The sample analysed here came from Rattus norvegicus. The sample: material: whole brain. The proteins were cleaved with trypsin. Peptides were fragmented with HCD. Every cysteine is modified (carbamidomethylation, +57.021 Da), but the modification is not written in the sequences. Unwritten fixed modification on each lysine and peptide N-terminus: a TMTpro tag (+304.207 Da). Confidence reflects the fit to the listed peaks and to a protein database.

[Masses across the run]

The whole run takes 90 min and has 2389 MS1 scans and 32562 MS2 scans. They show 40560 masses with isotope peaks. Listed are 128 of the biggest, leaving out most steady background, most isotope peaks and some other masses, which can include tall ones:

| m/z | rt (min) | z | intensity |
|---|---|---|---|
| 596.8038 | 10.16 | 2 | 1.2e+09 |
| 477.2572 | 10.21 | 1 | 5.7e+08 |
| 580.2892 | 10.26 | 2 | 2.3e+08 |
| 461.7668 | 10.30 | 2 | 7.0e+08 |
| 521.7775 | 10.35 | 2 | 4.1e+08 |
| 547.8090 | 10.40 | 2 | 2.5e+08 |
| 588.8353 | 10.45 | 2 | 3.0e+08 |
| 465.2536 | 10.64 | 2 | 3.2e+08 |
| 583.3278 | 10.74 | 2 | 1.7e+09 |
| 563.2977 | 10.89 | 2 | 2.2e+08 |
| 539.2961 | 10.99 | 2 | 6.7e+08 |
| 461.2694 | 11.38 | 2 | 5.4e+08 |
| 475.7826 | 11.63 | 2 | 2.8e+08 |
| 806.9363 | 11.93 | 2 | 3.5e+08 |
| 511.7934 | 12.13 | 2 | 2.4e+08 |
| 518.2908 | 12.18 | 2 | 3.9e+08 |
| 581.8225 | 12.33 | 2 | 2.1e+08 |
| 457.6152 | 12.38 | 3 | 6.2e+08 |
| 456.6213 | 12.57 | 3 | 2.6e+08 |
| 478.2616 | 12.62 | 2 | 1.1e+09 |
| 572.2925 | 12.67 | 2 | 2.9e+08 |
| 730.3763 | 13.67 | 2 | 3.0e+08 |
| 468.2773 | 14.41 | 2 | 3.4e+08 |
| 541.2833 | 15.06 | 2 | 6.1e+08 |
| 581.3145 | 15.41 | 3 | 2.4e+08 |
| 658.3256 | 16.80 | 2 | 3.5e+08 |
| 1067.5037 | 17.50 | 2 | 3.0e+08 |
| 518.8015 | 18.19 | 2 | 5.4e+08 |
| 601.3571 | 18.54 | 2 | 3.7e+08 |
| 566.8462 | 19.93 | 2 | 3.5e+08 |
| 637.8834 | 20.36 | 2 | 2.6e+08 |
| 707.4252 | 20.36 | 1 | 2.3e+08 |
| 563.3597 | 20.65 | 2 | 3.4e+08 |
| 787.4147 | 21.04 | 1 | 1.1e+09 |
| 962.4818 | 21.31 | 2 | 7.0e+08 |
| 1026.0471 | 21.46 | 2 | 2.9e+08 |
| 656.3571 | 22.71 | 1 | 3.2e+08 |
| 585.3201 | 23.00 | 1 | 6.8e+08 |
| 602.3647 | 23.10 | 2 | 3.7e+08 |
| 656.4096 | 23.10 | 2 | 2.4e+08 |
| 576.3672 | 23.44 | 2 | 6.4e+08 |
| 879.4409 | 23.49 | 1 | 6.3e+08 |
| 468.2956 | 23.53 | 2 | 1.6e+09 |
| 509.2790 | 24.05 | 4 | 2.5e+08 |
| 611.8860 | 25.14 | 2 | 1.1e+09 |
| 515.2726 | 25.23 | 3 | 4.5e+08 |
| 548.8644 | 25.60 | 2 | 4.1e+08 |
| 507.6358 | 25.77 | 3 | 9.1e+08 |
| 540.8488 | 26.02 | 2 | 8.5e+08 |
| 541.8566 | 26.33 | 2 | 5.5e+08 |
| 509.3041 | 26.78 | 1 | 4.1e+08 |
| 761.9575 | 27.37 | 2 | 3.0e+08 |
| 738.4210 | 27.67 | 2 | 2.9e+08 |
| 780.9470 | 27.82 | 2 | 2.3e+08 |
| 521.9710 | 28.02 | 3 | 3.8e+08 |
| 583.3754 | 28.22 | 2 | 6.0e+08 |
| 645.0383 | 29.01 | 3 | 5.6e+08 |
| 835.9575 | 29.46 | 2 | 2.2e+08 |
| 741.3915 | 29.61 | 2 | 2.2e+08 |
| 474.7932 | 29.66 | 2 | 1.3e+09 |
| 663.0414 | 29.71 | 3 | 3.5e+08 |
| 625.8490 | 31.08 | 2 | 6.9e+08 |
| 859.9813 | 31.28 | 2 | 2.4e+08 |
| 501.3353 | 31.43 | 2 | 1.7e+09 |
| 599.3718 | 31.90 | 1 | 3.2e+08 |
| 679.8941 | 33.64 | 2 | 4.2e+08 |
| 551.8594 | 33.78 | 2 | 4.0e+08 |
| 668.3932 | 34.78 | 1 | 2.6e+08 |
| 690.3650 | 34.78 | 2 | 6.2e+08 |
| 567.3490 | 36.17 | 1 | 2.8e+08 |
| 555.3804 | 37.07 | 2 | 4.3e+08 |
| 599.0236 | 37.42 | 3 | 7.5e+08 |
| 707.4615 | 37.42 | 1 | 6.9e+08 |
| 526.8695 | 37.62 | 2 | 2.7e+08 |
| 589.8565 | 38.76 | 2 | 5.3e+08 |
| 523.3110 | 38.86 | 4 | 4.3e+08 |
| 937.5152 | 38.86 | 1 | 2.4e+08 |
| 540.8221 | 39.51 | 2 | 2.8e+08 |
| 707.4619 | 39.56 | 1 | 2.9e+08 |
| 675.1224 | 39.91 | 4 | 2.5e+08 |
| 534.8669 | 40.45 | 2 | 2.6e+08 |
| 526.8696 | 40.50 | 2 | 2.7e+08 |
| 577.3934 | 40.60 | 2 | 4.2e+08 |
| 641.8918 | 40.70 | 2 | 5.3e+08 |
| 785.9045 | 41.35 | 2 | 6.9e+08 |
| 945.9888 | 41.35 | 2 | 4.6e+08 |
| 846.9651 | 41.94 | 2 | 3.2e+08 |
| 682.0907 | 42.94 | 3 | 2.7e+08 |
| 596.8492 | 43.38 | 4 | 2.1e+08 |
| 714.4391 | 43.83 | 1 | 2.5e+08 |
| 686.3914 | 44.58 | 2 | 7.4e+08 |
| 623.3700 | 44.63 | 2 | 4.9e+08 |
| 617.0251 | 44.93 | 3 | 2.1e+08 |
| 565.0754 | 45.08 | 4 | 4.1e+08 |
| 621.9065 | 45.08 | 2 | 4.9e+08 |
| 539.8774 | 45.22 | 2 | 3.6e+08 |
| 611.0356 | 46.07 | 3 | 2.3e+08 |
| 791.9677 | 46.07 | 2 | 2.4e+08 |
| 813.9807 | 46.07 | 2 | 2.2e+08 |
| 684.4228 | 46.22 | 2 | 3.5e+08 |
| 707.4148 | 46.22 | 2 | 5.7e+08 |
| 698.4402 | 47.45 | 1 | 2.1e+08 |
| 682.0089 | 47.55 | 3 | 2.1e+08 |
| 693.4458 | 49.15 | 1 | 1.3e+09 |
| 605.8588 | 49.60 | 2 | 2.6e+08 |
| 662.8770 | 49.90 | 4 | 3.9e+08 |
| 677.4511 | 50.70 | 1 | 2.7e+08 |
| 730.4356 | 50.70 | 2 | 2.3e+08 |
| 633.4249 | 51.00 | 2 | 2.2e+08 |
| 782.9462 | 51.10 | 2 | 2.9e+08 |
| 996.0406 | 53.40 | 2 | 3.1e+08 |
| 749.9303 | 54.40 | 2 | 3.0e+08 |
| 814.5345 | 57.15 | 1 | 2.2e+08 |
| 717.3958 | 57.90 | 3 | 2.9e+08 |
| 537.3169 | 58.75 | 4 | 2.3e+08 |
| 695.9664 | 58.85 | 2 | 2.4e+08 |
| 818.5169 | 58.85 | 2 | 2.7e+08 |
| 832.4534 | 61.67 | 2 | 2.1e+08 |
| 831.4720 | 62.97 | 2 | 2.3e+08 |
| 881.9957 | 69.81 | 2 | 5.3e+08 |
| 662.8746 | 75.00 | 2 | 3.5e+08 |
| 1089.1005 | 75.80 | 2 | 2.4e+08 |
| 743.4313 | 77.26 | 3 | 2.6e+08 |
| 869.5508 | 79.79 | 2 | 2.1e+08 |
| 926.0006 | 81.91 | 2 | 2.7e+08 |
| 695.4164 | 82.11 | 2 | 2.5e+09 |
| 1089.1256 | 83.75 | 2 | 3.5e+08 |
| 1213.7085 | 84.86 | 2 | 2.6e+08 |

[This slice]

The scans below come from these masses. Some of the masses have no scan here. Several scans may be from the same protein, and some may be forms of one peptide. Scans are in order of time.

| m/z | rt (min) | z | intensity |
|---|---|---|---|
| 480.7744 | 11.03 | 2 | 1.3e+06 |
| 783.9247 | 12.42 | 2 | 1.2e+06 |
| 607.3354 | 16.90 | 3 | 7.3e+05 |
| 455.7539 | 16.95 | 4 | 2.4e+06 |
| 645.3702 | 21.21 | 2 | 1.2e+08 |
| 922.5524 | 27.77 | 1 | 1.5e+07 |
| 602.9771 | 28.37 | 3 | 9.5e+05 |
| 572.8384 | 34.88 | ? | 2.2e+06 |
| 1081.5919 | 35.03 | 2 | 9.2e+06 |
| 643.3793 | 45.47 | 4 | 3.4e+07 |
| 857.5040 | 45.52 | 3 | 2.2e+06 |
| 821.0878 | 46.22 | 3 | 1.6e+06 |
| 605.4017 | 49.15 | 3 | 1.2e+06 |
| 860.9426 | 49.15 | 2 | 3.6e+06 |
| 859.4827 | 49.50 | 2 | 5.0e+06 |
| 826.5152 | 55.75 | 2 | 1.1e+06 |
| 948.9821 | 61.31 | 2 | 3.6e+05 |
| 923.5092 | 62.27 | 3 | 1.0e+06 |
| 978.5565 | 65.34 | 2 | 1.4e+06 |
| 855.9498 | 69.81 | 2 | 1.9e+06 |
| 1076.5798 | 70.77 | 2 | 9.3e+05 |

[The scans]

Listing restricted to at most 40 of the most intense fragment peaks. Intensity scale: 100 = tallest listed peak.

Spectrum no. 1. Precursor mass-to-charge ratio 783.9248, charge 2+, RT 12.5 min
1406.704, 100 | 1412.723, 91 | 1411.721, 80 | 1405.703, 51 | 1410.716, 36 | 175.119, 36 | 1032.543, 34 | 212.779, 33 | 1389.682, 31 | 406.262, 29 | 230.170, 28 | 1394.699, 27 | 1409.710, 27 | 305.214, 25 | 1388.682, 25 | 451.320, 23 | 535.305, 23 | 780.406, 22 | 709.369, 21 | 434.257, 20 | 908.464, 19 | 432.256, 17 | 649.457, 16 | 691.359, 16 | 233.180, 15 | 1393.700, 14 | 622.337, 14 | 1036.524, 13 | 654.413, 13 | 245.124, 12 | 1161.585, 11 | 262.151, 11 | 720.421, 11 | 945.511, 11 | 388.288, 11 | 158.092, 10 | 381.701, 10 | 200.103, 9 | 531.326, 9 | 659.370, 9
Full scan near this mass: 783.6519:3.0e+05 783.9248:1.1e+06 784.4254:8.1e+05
Peak assignments:
  175.119 y1
  262.151 y2
  432.256 y4
  531.326 y5
  945.511 y9
  1032.543 y10
  1161.585 y11
  406.262 b1
  535.305 b2
  622.337 b3
  709.369 b4
  780.406 b5
  908.464 b6
  1036.524 b7
  158.092 y1-NH3
  245.124 y2-NH3
  691.359 b4-H2O
  305.214 tag ion
Candidate peptides:
- TESSAQQVAVSR (0.99)

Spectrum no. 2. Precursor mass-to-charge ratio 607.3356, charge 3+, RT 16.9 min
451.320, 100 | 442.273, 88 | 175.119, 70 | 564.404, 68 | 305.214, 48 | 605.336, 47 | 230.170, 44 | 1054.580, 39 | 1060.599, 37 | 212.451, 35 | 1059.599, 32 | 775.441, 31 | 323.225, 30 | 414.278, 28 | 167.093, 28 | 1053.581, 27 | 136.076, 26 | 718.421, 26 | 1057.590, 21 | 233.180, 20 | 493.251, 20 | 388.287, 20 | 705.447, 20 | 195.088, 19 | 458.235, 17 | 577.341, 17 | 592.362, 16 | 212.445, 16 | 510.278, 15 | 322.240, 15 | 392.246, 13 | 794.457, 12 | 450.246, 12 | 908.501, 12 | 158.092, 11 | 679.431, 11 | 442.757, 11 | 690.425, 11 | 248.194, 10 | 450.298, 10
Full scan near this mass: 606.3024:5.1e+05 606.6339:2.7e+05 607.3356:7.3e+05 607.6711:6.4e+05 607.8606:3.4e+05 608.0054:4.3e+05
Peak assignments:
  451.320 y1
  564.404 y2
  679.431 y3
  794.457 y4
  908.501 y5
  442.273 b1
  605.336 b2
  718.421 b3
  775.441 b4
  414.278 a1
  577.341 a2
  690.425 a3
  167.093 int GH-CO
  195.088 int GH
  136.076 Y immonium
  305.214 tag ion
Candidate peptides:
- HYLGHNDDIK (0.99)

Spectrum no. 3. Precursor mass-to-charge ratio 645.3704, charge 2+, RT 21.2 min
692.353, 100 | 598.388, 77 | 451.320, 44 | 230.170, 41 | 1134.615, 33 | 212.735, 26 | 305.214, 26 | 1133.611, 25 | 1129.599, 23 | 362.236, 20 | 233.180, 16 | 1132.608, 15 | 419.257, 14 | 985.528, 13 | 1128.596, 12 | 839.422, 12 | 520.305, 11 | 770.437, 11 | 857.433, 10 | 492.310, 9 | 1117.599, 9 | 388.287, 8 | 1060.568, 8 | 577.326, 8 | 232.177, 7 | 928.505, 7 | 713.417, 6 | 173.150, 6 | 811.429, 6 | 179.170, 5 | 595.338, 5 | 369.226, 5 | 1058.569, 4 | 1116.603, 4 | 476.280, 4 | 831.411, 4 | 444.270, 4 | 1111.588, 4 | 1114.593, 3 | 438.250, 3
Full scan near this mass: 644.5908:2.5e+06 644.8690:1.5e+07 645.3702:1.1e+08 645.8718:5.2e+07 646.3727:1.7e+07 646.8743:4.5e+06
Peak assignments:
  451.320 y1
  598.388 y2
  713.417 y3
  770.437 y4
  928.505 y6
  362.236 b1
  419.257 b2
  520.305 b3
  577.326 b4
  692.353 b5
  839.422 b6
  492.310 a3
  811.429 a6
  305.214 tag ion
Candidate peptides:
- GGTGDFK (0.99)

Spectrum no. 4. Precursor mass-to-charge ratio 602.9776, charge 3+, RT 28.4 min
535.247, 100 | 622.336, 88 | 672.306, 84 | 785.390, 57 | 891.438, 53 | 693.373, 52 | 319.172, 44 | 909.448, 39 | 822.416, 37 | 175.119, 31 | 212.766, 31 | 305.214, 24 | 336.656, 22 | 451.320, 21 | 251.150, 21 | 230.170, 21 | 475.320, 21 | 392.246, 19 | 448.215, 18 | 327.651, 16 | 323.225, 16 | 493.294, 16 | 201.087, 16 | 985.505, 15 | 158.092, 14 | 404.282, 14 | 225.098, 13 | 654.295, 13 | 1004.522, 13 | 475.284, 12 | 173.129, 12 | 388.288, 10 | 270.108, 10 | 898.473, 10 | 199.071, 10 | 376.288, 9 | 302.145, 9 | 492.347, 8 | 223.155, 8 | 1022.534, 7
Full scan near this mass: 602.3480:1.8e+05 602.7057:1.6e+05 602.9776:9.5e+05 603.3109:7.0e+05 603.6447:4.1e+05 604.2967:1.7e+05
Peak assignments:
  175.119 y1
  319.172 y3
  448.215 y4
  535.247 y5
  672.306 y6
  336.656 y6^2
  785.390 y7
  898.473 y8
  985.505 y9
  392.246 b1
  493.294 b2
  622.336 b3
  693.373 b4
  822.416 b5
  909.448 b6
  1022.534 b7
  158.092 y1-NH3
  302.145 y3-NH3
  654.295 y6-H2O
  327.651 y6-H2O^2
  475.284 b2-H2O
  891.438 b6-H2O
  1004.522 b7-H2O
  201.087 int EA
  223.155 int LH-CO
  225.098 int HS
  251.150 int LH
  305.214 tag ion
Candidate peptides:
- STEAESILHSEGSR (0.99)

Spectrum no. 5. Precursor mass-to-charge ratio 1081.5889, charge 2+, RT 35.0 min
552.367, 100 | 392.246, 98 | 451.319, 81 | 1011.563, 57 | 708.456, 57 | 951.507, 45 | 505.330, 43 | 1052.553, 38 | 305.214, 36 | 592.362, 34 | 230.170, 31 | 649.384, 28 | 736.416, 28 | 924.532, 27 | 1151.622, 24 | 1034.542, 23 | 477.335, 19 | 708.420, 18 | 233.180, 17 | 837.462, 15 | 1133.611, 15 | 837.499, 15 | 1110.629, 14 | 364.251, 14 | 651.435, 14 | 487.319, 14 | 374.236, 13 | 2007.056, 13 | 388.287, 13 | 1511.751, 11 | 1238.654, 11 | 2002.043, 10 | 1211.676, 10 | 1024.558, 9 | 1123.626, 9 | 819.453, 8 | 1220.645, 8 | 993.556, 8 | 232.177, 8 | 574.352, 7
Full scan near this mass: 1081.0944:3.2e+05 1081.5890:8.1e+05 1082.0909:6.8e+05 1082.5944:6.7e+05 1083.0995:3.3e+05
Peak assignments:
  451.319 y1
  552.367 y2
  651.435 y3
  708.456 y4
  837.499 y5
  924.532 y6
  1011.563 y7
  1110.629 y8
  1211.676 y9
  392.246 b1
  505.330 b2
  592.362 b3
  649.384 b4
  736.416 b5
  837.462 b6
  951.507 b7
  1052.553 b8
  1151.622 b9
  1238.654 b10
  1511.751 b13
  993.556 y7-H2O
  487.319 b2-H2O
  574.352 b3-H2O
  819.453 b6-H2O
  1034.542 b8-H2O
  1133.611 b9-H2O
  1220.645 b10-H2O
  364.251 a1
  477.335 a2
  708.420 a5
  1024.558 a8
  1123.626 a9
  305.214 tag ion
Candidate peptides:
- SLSGSTNTVSSEGVTK (0.99)

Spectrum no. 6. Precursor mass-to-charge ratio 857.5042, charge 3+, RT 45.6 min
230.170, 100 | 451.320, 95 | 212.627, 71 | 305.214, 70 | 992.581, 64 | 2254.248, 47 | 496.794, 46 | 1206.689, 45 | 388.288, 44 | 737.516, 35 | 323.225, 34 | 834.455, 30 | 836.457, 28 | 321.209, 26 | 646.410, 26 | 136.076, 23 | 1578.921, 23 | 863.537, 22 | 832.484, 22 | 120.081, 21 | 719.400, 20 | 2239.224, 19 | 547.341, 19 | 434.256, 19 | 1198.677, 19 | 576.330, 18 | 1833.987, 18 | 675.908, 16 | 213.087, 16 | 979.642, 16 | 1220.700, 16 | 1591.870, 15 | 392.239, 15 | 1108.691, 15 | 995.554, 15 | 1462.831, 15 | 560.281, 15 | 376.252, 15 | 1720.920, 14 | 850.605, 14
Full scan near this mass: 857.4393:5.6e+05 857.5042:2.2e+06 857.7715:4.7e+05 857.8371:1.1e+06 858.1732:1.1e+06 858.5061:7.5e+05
Peak assignments:
  451.320 y1
  863.537 y4
  992.581 y5
  496.794 y5^2
  1220.700 y7
  1462.831 y9
  1591.870 y10
  1833.987 y12
  737.516 b1
  850.605 b2
  979.642 b3
  1108.691 b4
  675.908 b6^2
  1578.921 b8
  305.214 tag ion
Candidate peptides:
- KLEELELDEQQRK (0.99)

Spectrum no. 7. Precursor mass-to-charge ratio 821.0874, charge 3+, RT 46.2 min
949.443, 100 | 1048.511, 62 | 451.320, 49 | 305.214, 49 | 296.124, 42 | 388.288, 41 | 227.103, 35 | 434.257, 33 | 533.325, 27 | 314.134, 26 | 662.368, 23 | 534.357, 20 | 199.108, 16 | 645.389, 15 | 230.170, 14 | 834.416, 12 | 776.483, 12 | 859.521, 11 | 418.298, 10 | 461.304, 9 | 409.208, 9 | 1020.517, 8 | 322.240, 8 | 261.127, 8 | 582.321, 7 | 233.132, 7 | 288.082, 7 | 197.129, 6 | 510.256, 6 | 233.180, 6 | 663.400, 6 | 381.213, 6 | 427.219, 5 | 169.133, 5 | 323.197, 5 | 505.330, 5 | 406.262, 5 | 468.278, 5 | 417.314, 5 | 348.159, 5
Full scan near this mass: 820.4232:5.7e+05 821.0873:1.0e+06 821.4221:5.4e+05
Peak assignments:
  451.320 y1
  434.257 b1
  533.325 b2
  662.368 b3
  834.416 b5
  949.443 b6
  1048.511 b7
  534.357 y2-CH4SO
  663.400 y3-CH4SO
  776.483 y4-CH4SO
  406.262 a1
  505.330 a2
  1020.517 a7
  169.133 int VP-CO
  197.129 int VP
  199.108 int PE-CO
  227.103 int PE
  233.132 int IM[+15.9949]-CO
  261.127 int IM[+15.9949]
  288.082 int GDD
  296.124 int PES-H2O
  314.134 int PES
  348.159 int SIM[+15.9949]
  427.219 int PESI
  305.214 tag ion
Candidate peptides:
- EVEGDDVPESIM[+15.9949]LEM[+15.9949]K (0.90)

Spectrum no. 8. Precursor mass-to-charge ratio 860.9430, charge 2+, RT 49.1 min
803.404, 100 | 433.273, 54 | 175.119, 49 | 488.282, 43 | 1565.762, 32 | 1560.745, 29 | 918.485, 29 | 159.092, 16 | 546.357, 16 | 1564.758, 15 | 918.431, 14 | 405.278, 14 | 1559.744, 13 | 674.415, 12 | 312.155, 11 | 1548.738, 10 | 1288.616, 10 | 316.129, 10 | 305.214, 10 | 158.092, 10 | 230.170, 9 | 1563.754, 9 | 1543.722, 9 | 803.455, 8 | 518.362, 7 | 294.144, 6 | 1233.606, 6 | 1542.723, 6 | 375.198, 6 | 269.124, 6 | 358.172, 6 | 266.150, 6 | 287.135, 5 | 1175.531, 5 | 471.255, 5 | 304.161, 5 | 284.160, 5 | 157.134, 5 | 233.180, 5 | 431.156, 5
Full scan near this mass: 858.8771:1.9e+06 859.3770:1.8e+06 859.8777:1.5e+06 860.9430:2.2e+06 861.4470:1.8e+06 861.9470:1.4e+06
Peak assignments:
  175.119 y1
  304.161 y2
  375.198 y3
  488.282 y4
  803.404 y6
  918.431 y7
  1175.531 y9
  1288.616 y10
  433.273 b1
  546.357 b2
  674.415 b3
  803.455 b4
  918.485 b5
  1233.606 b7
  158.092 y1-NH3
  287.135 y2-NH3
  358.172 y3-NH3
  471.255 y4-NH3
  405.278 a1
  518.362 a2
  316.129 int WE
  431.156 int EDW
  159.092 W immonium
  305.214 tag ion
Candidate peptides:
- QIQEDWELAER (0.99)

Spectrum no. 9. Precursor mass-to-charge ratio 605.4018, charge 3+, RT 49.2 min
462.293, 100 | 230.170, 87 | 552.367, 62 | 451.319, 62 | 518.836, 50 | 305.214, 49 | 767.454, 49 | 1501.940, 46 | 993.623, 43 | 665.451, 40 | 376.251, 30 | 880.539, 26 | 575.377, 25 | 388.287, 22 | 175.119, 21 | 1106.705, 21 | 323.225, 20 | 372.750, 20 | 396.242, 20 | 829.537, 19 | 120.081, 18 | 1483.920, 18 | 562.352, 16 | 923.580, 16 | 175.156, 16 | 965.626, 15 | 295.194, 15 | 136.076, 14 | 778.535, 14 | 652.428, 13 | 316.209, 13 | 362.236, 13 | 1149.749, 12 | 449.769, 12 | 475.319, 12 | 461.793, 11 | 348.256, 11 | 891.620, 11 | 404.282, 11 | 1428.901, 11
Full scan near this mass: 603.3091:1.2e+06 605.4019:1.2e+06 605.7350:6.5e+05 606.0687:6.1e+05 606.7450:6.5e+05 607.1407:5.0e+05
Peak assignments:
  451.319 y1
  552.367 y2
  665.451 y3
  778.535 y4
  891.620 y5
  376.251 b1
  923.580 b3
  462.293 b3^2
  518.836 b4^2
  1149.749 b5
  575.377 b5^2
  348.256 a1
  305.214 tag ion
Candidate peptides:
- AKDLIITK (0.99)

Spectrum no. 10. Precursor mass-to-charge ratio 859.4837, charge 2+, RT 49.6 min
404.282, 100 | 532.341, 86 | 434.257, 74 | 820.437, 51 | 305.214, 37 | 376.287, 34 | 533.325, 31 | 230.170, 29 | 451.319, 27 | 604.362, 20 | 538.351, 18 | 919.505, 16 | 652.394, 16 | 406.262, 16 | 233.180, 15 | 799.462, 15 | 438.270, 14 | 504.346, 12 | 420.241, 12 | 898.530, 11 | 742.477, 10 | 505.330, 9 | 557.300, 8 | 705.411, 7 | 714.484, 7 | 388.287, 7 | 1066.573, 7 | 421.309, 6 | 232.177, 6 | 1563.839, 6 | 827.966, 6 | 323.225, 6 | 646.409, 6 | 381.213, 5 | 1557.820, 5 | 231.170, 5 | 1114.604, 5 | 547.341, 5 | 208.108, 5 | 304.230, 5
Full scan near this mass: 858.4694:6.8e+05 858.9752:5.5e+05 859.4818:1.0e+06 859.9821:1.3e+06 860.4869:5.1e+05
Peak assignments:
  451.319 y1
  538.351 y2
  652.394 y3
  799.462 y4
  898.530 y5
  1114.604 y7
  434.257 b1
  533.325 b2
  604.362 b3
  705.411 b4
  820.437 b5
  919.505 b6
  1066.573 b7
  406.262 a1
  505.330 a2
  305.214 tag ion
Candidate peptides:
- EVATDVFNSK (0.99)

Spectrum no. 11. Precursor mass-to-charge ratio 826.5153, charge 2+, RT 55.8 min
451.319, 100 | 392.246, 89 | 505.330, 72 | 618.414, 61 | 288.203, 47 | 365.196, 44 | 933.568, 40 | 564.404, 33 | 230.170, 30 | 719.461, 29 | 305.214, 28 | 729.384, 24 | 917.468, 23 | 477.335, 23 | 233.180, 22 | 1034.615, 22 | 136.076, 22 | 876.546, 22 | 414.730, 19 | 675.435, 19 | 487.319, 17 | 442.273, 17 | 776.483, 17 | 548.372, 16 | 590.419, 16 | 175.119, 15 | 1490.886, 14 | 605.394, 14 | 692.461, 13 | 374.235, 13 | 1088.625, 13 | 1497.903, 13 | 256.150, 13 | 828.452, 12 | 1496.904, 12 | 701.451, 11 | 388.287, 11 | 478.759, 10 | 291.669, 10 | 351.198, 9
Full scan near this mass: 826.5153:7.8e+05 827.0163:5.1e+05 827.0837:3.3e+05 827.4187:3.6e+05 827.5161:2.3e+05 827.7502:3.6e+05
Peak assignments:
  451.319 y1
  564.404 y2
  692.461 y3
  876.546 y5
  933.568 y6
  1034.615 y7
  392.246 b1
  505.330 b2
  618.414 b3
  719.461 b4
  776.483 b5
  1088.625 b8
  675.435 y3-NH3
  487.319 b2-H2O
  701.451 b4-H2O
  477.335 a2
  590.419 a3
  305.214 tag ion
Candidate peptides:
- SLLTGPSQLK (0.99)

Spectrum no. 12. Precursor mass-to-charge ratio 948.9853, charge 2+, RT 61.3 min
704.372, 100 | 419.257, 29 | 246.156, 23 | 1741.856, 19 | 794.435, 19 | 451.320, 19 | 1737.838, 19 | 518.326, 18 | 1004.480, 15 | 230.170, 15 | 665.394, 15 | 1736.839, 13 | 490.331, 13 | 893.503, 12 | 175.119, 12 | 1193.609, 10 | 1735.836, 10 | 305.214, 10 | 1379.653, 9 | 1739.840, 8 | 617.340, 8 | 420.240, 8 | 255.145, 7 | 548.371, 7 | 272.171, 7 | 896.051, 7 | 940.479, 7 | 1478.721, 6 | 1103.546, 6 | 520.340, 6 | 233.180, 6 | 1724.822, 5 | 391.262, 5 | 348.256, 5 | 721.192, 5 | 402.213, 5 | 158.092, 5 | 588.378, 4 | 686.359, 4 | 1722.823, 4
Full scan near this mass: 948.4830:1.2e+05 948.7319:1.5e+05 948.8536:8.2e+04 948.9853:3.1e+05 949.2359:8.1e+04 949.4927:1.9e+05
Peak assignments:
  175.119 y1
  272.171 y2
  617.340 y5
  704.372 y6
  1004.480 y10
  1103.546 y11
  1379.653 y13
  419.257 b1
  518.326 b2
  665.394 b3
  794.435 b4
  893.503 b5
  1193.609 b9
  158.092 y1-NH3
  255.145 y2-NH3
  402.213 y3-NH3
  686.359 y6-H2O
  391.262 a1
  490.331 a2
  940.479 prec-NH3^2
  305.214 tag ion
Candidate peptides:
- NVFEVGAGDSPTFPR (0.90)

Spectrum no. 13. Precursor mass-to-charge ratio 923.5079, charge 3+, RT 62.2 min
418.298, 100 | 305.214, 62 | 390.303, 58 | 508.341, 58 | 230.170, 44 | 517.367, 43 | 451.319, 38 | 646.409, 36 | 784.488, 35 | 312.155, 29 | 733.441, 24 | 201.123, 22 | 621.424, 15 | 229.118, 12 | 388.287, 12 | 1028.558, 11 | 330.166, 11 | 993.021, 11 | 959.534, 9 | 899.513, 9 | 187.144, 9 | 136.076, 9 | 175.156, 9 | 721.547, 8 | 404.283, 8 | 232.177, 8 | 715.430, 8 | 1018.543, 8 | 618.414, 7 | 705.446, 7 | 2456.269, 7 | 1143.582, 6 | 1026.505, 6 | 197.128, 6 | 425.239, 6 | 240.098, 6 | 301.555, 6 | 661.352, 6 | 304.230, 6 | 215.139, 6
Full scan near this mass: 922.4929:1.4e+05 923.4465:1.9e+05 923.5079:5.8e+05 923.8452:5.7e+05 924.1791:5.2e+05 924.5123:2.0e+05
Peak assignments:
  451.319 y1
  508.341 y2
  621.424 y3
  784.488 y4
  899.513 y5
  1028.558 y6
  1143.582 y7
  1018.543 y12^2
  418.298 b1
  517.367 b2
  646.409 b3
  733.441 b4
  959.534 b6
  993.021 b12^2
  715.430 b4-H2O
  390.303 a1
  618.414 a3
  705.446 a4
  201.123 int VE-CO
  229.118 int VE
  136.076 Y immonium
  305.214 tag ion
Candidate peptides:
- IVESPEFSKDEDYLGK (0.99)

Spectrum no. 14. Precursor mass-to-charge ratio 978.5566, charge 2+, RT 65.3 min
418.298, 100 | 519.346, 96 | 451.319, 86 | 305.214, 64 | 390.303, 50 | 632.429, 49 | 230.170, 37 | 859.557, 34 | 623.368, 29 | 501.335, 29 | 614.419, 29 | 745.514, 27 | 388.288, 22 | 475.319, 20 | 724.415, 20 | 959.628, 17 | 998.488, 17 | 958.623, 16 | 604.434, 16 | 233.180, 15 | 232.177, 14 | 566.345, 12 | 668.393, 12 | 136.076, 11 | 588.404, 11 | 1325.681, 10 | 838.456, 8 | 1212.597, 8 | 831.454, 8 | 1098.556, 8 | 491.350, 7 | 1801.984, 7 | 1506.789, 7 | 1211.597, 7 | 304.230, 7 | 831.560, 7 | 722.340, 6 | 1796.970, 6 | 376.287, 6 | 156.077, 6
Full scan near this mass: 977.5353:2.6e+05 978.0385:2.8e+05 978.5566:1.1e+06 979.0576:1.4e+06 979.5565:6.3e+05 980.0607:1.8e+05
Peak assignments:
  451.319 y1
  566.345 y2
  623.368 y3
  724.415 y4
  838.456 y5
  998.488 y6
  1211.597 y8
  418.298 b1
  519.346 b2
  632.429 b3
  745.514 b4
  859.557 b5
  958.623 b6
  501.335 b2-H2O
  614.419 b3-H2O
  390.303 a1
  491.350 a2
  604.434 a3
  831.560 a5
  305.214 tag ion
  959.628 b6 isotope
  1212.597 y8 isotope
Candidate peptides:
- LTILNVCNTGDK (0.99)

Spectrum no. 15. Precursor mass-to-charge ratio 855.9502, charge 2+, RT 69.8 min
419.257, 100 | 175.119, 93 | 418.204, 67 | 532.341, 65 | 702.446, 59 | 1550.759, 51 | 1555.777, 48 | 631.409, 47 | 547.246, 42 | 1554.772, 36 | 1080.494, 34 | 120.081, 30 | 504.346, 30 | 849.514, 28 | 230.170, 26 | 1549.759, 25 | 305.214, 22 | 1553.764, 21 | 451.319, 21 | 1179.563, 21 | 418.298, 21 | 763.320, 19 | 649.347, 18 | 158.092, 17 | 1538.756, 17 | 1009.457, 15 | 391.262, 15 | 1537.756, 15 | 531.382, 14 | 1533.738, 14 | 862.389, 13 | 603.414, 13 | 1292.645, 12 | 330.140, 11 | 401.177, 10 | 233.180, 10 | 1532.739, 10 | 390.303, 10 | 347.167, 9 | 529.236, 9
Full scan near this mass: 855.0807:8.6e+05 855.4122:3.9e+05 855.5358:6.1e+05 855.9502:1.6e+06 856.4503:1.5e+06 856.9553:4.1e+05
Peak assignments:
  175.119 y1
  347.167 y3
  418.204 y4
  547.246 y5
  763.320 y7
  862.389 y8
  1009.457 y9
  1080.494 y10
  1179.563 y11
  1292.645 y12
  419.257 b1
  532.341 b2
  631.409 b3
  702.446 b4
  849.514 b5
  158.092 y1-NH3
  330.140 y3-NH3
  401.177 y4-NH3
  529.236 y5-H2O
  391.262 a1
  504.346 a2
  603.414 a3
  120.081 F immonium
  305.214 tag ion
Candidate peptides:
- NLVAFVSEEAGDR (0.99)

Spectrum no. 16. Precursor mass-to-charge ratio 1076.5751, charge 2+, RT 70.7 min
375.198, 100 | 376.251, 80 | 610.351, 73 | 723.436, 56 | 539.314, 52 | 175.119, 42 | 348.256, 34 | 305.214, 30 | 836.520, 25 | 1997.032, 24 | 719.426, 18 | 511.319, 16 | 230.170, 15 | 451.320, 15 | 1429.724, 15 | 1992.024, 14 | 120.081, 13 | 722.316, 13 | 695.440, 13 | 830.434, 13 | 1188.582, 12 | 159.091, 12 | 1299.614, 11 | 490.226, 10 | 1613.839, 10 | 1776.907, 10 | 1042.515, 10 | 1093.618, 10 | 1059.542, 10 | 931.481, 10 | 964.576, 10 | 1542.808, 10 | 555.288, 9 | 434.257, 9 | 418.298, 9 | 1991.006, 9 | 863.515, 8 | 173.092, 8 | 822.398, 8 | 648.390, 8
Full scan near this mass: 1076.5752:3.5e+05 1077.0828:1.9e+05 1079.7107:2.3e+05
Peak assignments:
  175.119 y1
  375.198 y3
  490.226 y4
  830.434 y8
  931.481 y9
  1059.542 y10
  1188.582 y11
  1429.724 y13
  1542.808 y14
  1613.839 y15
  1776.907 y16
  376.251 b1
  539.314 b2
  610.351 b3
  723.436 b4
  836.520 b5
  964.576 b6
  1093.618 b7
  1042.515 y10-NH3
  1299.614 y12-NH3
  348.256 a1
  511.319 a2
  695.440 a4
  305.214 tag ion
Candidate peptides:
- AYALLQEQTGGIIDAER (0.90)

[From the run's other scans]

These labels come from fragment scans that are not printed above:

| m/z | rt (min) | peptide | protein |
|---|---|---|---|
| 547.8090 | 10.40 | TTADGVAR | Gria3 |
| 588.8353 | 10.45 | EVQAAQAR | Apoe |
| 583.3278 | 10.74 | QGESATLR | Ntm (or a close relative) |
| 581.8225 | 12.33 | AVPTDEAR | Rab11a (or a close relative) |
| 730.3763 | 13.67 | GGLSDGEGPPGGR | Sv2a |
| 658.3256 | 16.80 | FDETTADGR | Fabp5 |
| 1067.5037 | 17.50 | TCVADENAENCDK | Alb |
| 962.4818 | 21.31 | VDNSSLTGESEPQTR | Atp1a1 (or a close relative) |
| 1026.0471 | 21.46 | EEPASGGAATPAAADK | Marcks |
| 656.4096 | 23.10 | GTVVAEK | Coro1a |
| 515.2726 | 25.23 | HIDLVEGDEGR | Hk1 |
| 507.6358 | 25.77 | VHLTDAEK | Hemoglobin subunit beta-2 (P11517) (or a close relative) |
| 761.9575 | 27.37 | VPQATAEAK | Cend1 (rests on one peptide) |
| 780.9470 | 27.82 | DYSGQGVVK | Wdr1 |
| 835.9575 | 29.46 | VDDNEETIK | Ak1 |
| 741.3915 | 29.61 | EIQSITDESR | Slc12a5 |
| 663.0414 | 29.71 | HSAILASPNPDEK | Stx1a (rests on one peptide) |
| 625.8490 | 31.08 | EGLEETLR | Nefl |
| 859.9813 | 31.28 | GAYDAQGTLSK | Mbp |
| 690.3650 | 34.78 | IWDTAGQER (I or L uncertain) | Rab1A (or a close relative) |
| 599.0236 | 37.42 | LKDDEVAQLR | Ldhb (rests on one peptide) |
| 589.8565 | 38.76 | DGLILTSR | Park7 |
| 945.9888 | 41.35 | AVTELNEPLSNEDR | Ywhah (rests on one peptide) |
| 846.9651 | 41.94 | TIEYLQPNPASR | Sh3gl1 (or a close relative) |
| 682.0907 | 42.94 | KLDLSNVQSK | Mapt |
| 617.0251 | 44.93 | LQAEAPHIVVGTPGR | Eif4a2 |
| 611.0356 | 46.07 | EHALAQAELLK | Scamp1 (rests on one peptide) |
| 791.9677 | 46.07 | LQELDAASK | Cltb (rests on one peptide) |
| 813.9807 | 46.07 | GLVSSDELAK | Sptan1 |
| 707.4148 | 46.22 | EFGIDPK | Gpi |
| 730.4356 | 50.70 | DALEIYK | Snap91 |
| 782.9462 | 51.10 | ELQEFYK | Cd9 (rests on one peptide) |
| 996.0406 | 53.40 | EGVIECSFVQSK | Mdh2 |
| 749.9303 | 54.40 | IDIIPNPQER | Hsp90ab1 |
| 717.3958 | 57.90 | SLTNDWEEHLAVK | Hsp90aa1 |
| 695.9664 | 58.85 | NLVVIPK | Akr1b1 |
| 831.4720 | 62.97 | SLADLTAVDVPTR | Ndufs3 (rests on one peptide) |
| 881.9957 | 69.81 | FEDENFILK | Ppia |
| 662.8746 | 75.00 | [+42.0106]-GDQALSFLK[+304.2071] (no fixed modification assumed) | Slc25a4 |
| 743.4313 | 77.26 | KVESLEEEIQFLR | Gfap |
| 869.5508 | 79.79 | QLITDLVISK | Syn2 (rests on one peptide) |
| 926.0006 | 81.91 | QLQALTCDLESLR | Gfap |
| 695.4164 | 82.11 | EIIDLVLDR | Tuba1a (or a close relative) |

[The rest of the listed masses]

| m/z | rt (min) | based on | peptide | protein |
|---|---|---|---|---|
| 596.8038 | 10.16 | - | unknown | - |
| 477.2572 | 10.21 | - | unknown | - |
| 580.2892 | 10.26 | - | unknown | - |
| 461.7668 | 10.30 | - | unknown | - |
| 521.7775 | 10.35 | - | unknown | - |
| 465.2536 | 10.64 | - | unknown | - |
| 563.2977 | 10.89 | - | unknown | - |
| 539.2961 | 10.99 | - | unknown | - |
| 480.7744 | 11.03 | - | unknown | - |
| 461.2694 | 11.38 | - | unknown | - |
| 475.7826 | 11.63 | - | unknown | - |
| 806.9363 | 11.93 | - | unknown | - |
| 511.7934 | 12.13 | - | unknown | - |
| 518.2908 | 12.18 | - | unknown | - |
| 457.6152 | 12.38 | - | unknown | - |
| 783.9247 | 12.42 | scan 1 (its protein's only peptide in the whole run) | TESSAQQVAVSR | Brd2 (rests on one peptide) |
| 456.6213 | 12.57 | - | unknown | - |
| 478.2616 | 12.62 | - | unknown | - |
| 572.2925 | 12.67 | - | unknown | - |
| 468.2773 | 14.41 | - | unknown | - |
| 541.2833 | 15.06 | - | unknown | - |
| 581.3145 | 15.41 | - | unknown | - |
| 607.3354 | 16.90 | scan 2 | HYLGHNDDIK | Eml2 |
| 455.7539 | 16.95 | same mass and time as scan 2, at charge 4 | HYLGHNDDIK | Eml2 |
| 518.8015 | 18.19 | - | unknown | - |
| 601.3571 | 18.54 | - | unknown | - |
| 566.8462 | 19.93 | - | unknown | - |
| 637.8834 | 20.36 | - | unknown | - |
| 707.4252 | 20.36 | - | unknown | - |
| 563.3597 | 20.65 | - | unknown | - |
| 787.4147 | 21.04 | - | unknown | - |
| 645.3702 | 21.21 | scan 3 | GGTGDFK | Bcat1 |
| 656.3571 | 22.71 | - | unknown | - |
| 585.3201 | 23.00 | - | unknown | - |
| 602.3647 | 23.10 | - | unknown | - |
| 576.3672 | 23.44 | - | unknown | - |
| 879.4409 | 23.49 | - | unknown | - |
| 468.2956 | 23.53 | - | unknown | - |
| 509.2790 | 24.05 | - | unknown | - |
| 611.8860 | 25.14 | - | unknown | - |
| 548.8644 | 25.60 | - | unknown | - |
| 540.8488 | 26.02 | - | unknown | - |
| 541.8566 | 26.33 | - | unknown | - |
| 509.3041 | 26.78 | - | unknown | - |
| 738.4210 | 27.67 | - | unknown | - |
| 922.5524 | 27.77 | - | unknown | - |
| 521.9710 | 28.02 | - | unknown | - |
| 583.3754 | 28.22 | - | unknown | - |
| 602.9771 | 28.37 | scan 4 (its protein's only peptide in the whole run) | STEAESILHSEGSR | Peak1 (rests on one peptide) |
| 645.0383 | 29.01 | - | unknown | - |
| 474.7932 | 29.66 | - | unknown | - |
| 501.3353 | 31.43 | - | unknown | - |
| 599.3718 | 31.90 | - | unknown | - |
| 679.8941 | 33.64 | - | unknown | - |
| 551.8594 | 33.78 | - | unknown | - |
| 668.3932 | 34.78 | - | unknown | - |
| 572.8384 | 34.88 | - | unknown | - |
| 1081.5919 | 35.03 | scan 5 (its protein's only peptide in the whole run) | SLSGSTNTVSSEGVTK | Stxbp5l (rests on one peptide) |
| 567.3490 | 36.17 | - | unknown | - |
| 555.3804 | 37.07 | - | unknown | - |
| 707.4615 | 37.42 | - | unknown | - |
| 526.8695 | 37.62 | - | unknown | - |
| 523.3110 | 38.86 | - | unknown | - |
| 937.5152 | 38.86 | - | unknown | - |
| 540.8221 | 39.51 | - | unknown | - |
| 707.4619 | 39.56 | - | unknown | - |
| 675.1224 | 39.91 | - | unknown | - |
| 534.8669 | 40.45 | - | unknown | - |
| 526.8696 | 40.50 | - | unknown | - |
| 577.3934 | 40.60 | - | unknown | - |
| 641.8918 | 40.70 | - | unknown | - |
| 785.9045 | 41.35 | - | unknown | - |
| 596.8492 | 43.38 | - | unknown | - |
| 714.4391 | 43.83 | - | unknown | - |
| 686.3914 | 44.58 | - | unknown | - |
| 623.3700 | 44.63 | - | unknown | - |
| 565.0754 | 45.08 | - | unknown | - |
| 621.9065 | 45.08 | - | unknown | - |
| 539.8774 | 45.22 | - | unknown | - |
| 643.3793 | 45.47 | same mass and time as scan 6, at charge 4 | KLEELELDEQQRK | Map2k1 |
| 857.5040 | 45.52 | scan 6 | KLEELELDEQQRK | Map2k1 |
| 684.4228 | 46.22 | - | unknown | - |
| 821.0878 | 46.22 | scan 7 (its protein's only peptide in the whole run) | EVEGDDVPESIM[+15.9949]LEM[+15.9949]K | Hnrnpul2 (rests on one peptide) |
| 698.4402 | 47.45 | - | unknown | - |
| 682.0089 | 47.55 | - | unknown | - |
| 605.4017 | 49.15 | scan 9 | AKDLIITK | Bcat1 |
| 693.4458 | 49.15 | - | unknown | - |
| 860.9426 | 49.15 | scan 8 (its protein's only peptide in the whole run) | QIQEDWELAER | Rabgef1 (rests on one peptide) |
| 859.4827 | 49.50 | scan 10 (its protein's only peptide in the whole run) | EVATDVFNSK | Tnfaip8 (rests on one peptide) |
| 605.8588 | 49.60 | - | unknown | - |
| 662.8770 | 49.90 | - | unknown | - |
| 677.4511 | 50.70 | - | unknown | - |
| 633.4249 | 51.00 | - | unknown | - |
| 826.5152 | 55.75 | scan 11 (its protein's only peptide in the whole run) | SLLTGPSQLK | Pgm5 (rests on one peptide) |
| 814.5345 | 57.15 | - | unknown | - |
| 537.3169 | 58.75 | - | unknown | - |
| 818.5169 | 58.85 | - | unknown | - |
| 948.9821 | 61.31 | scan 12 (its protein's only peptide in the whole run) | NVFEVGAGDSPTFPR | Map3k11 (rests on one peptide) |
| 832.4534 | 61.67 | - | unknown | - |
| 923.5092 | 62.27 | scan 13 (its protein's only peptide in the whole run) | IVESPEFSKDEDYLGK | Sec23ip (rests on one peptide) |
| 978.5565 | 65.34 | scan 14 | LTILNVCNTGDK | Wnk2 |
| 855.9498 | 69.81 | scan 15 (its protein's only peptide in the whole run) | NLVAFVSEEAGDR | Psmg3 (rests on one peptide) |
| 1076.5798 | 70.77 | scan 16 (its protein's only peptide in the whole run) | AYALLQEQTGGIIDAER | Jakmip2 (rests on one peptide) |
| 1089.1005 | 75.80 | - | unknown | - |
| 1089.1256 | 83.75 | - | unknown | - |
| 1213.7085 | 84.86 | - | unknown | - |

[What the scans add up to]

- Scans 3 and 9: 2 peptides of Branched-chain-amino-acid aminotransferase, cytosolic (Bcat1, P54690). These scans cover residues 52-59 and 241-247 of its 411 residues.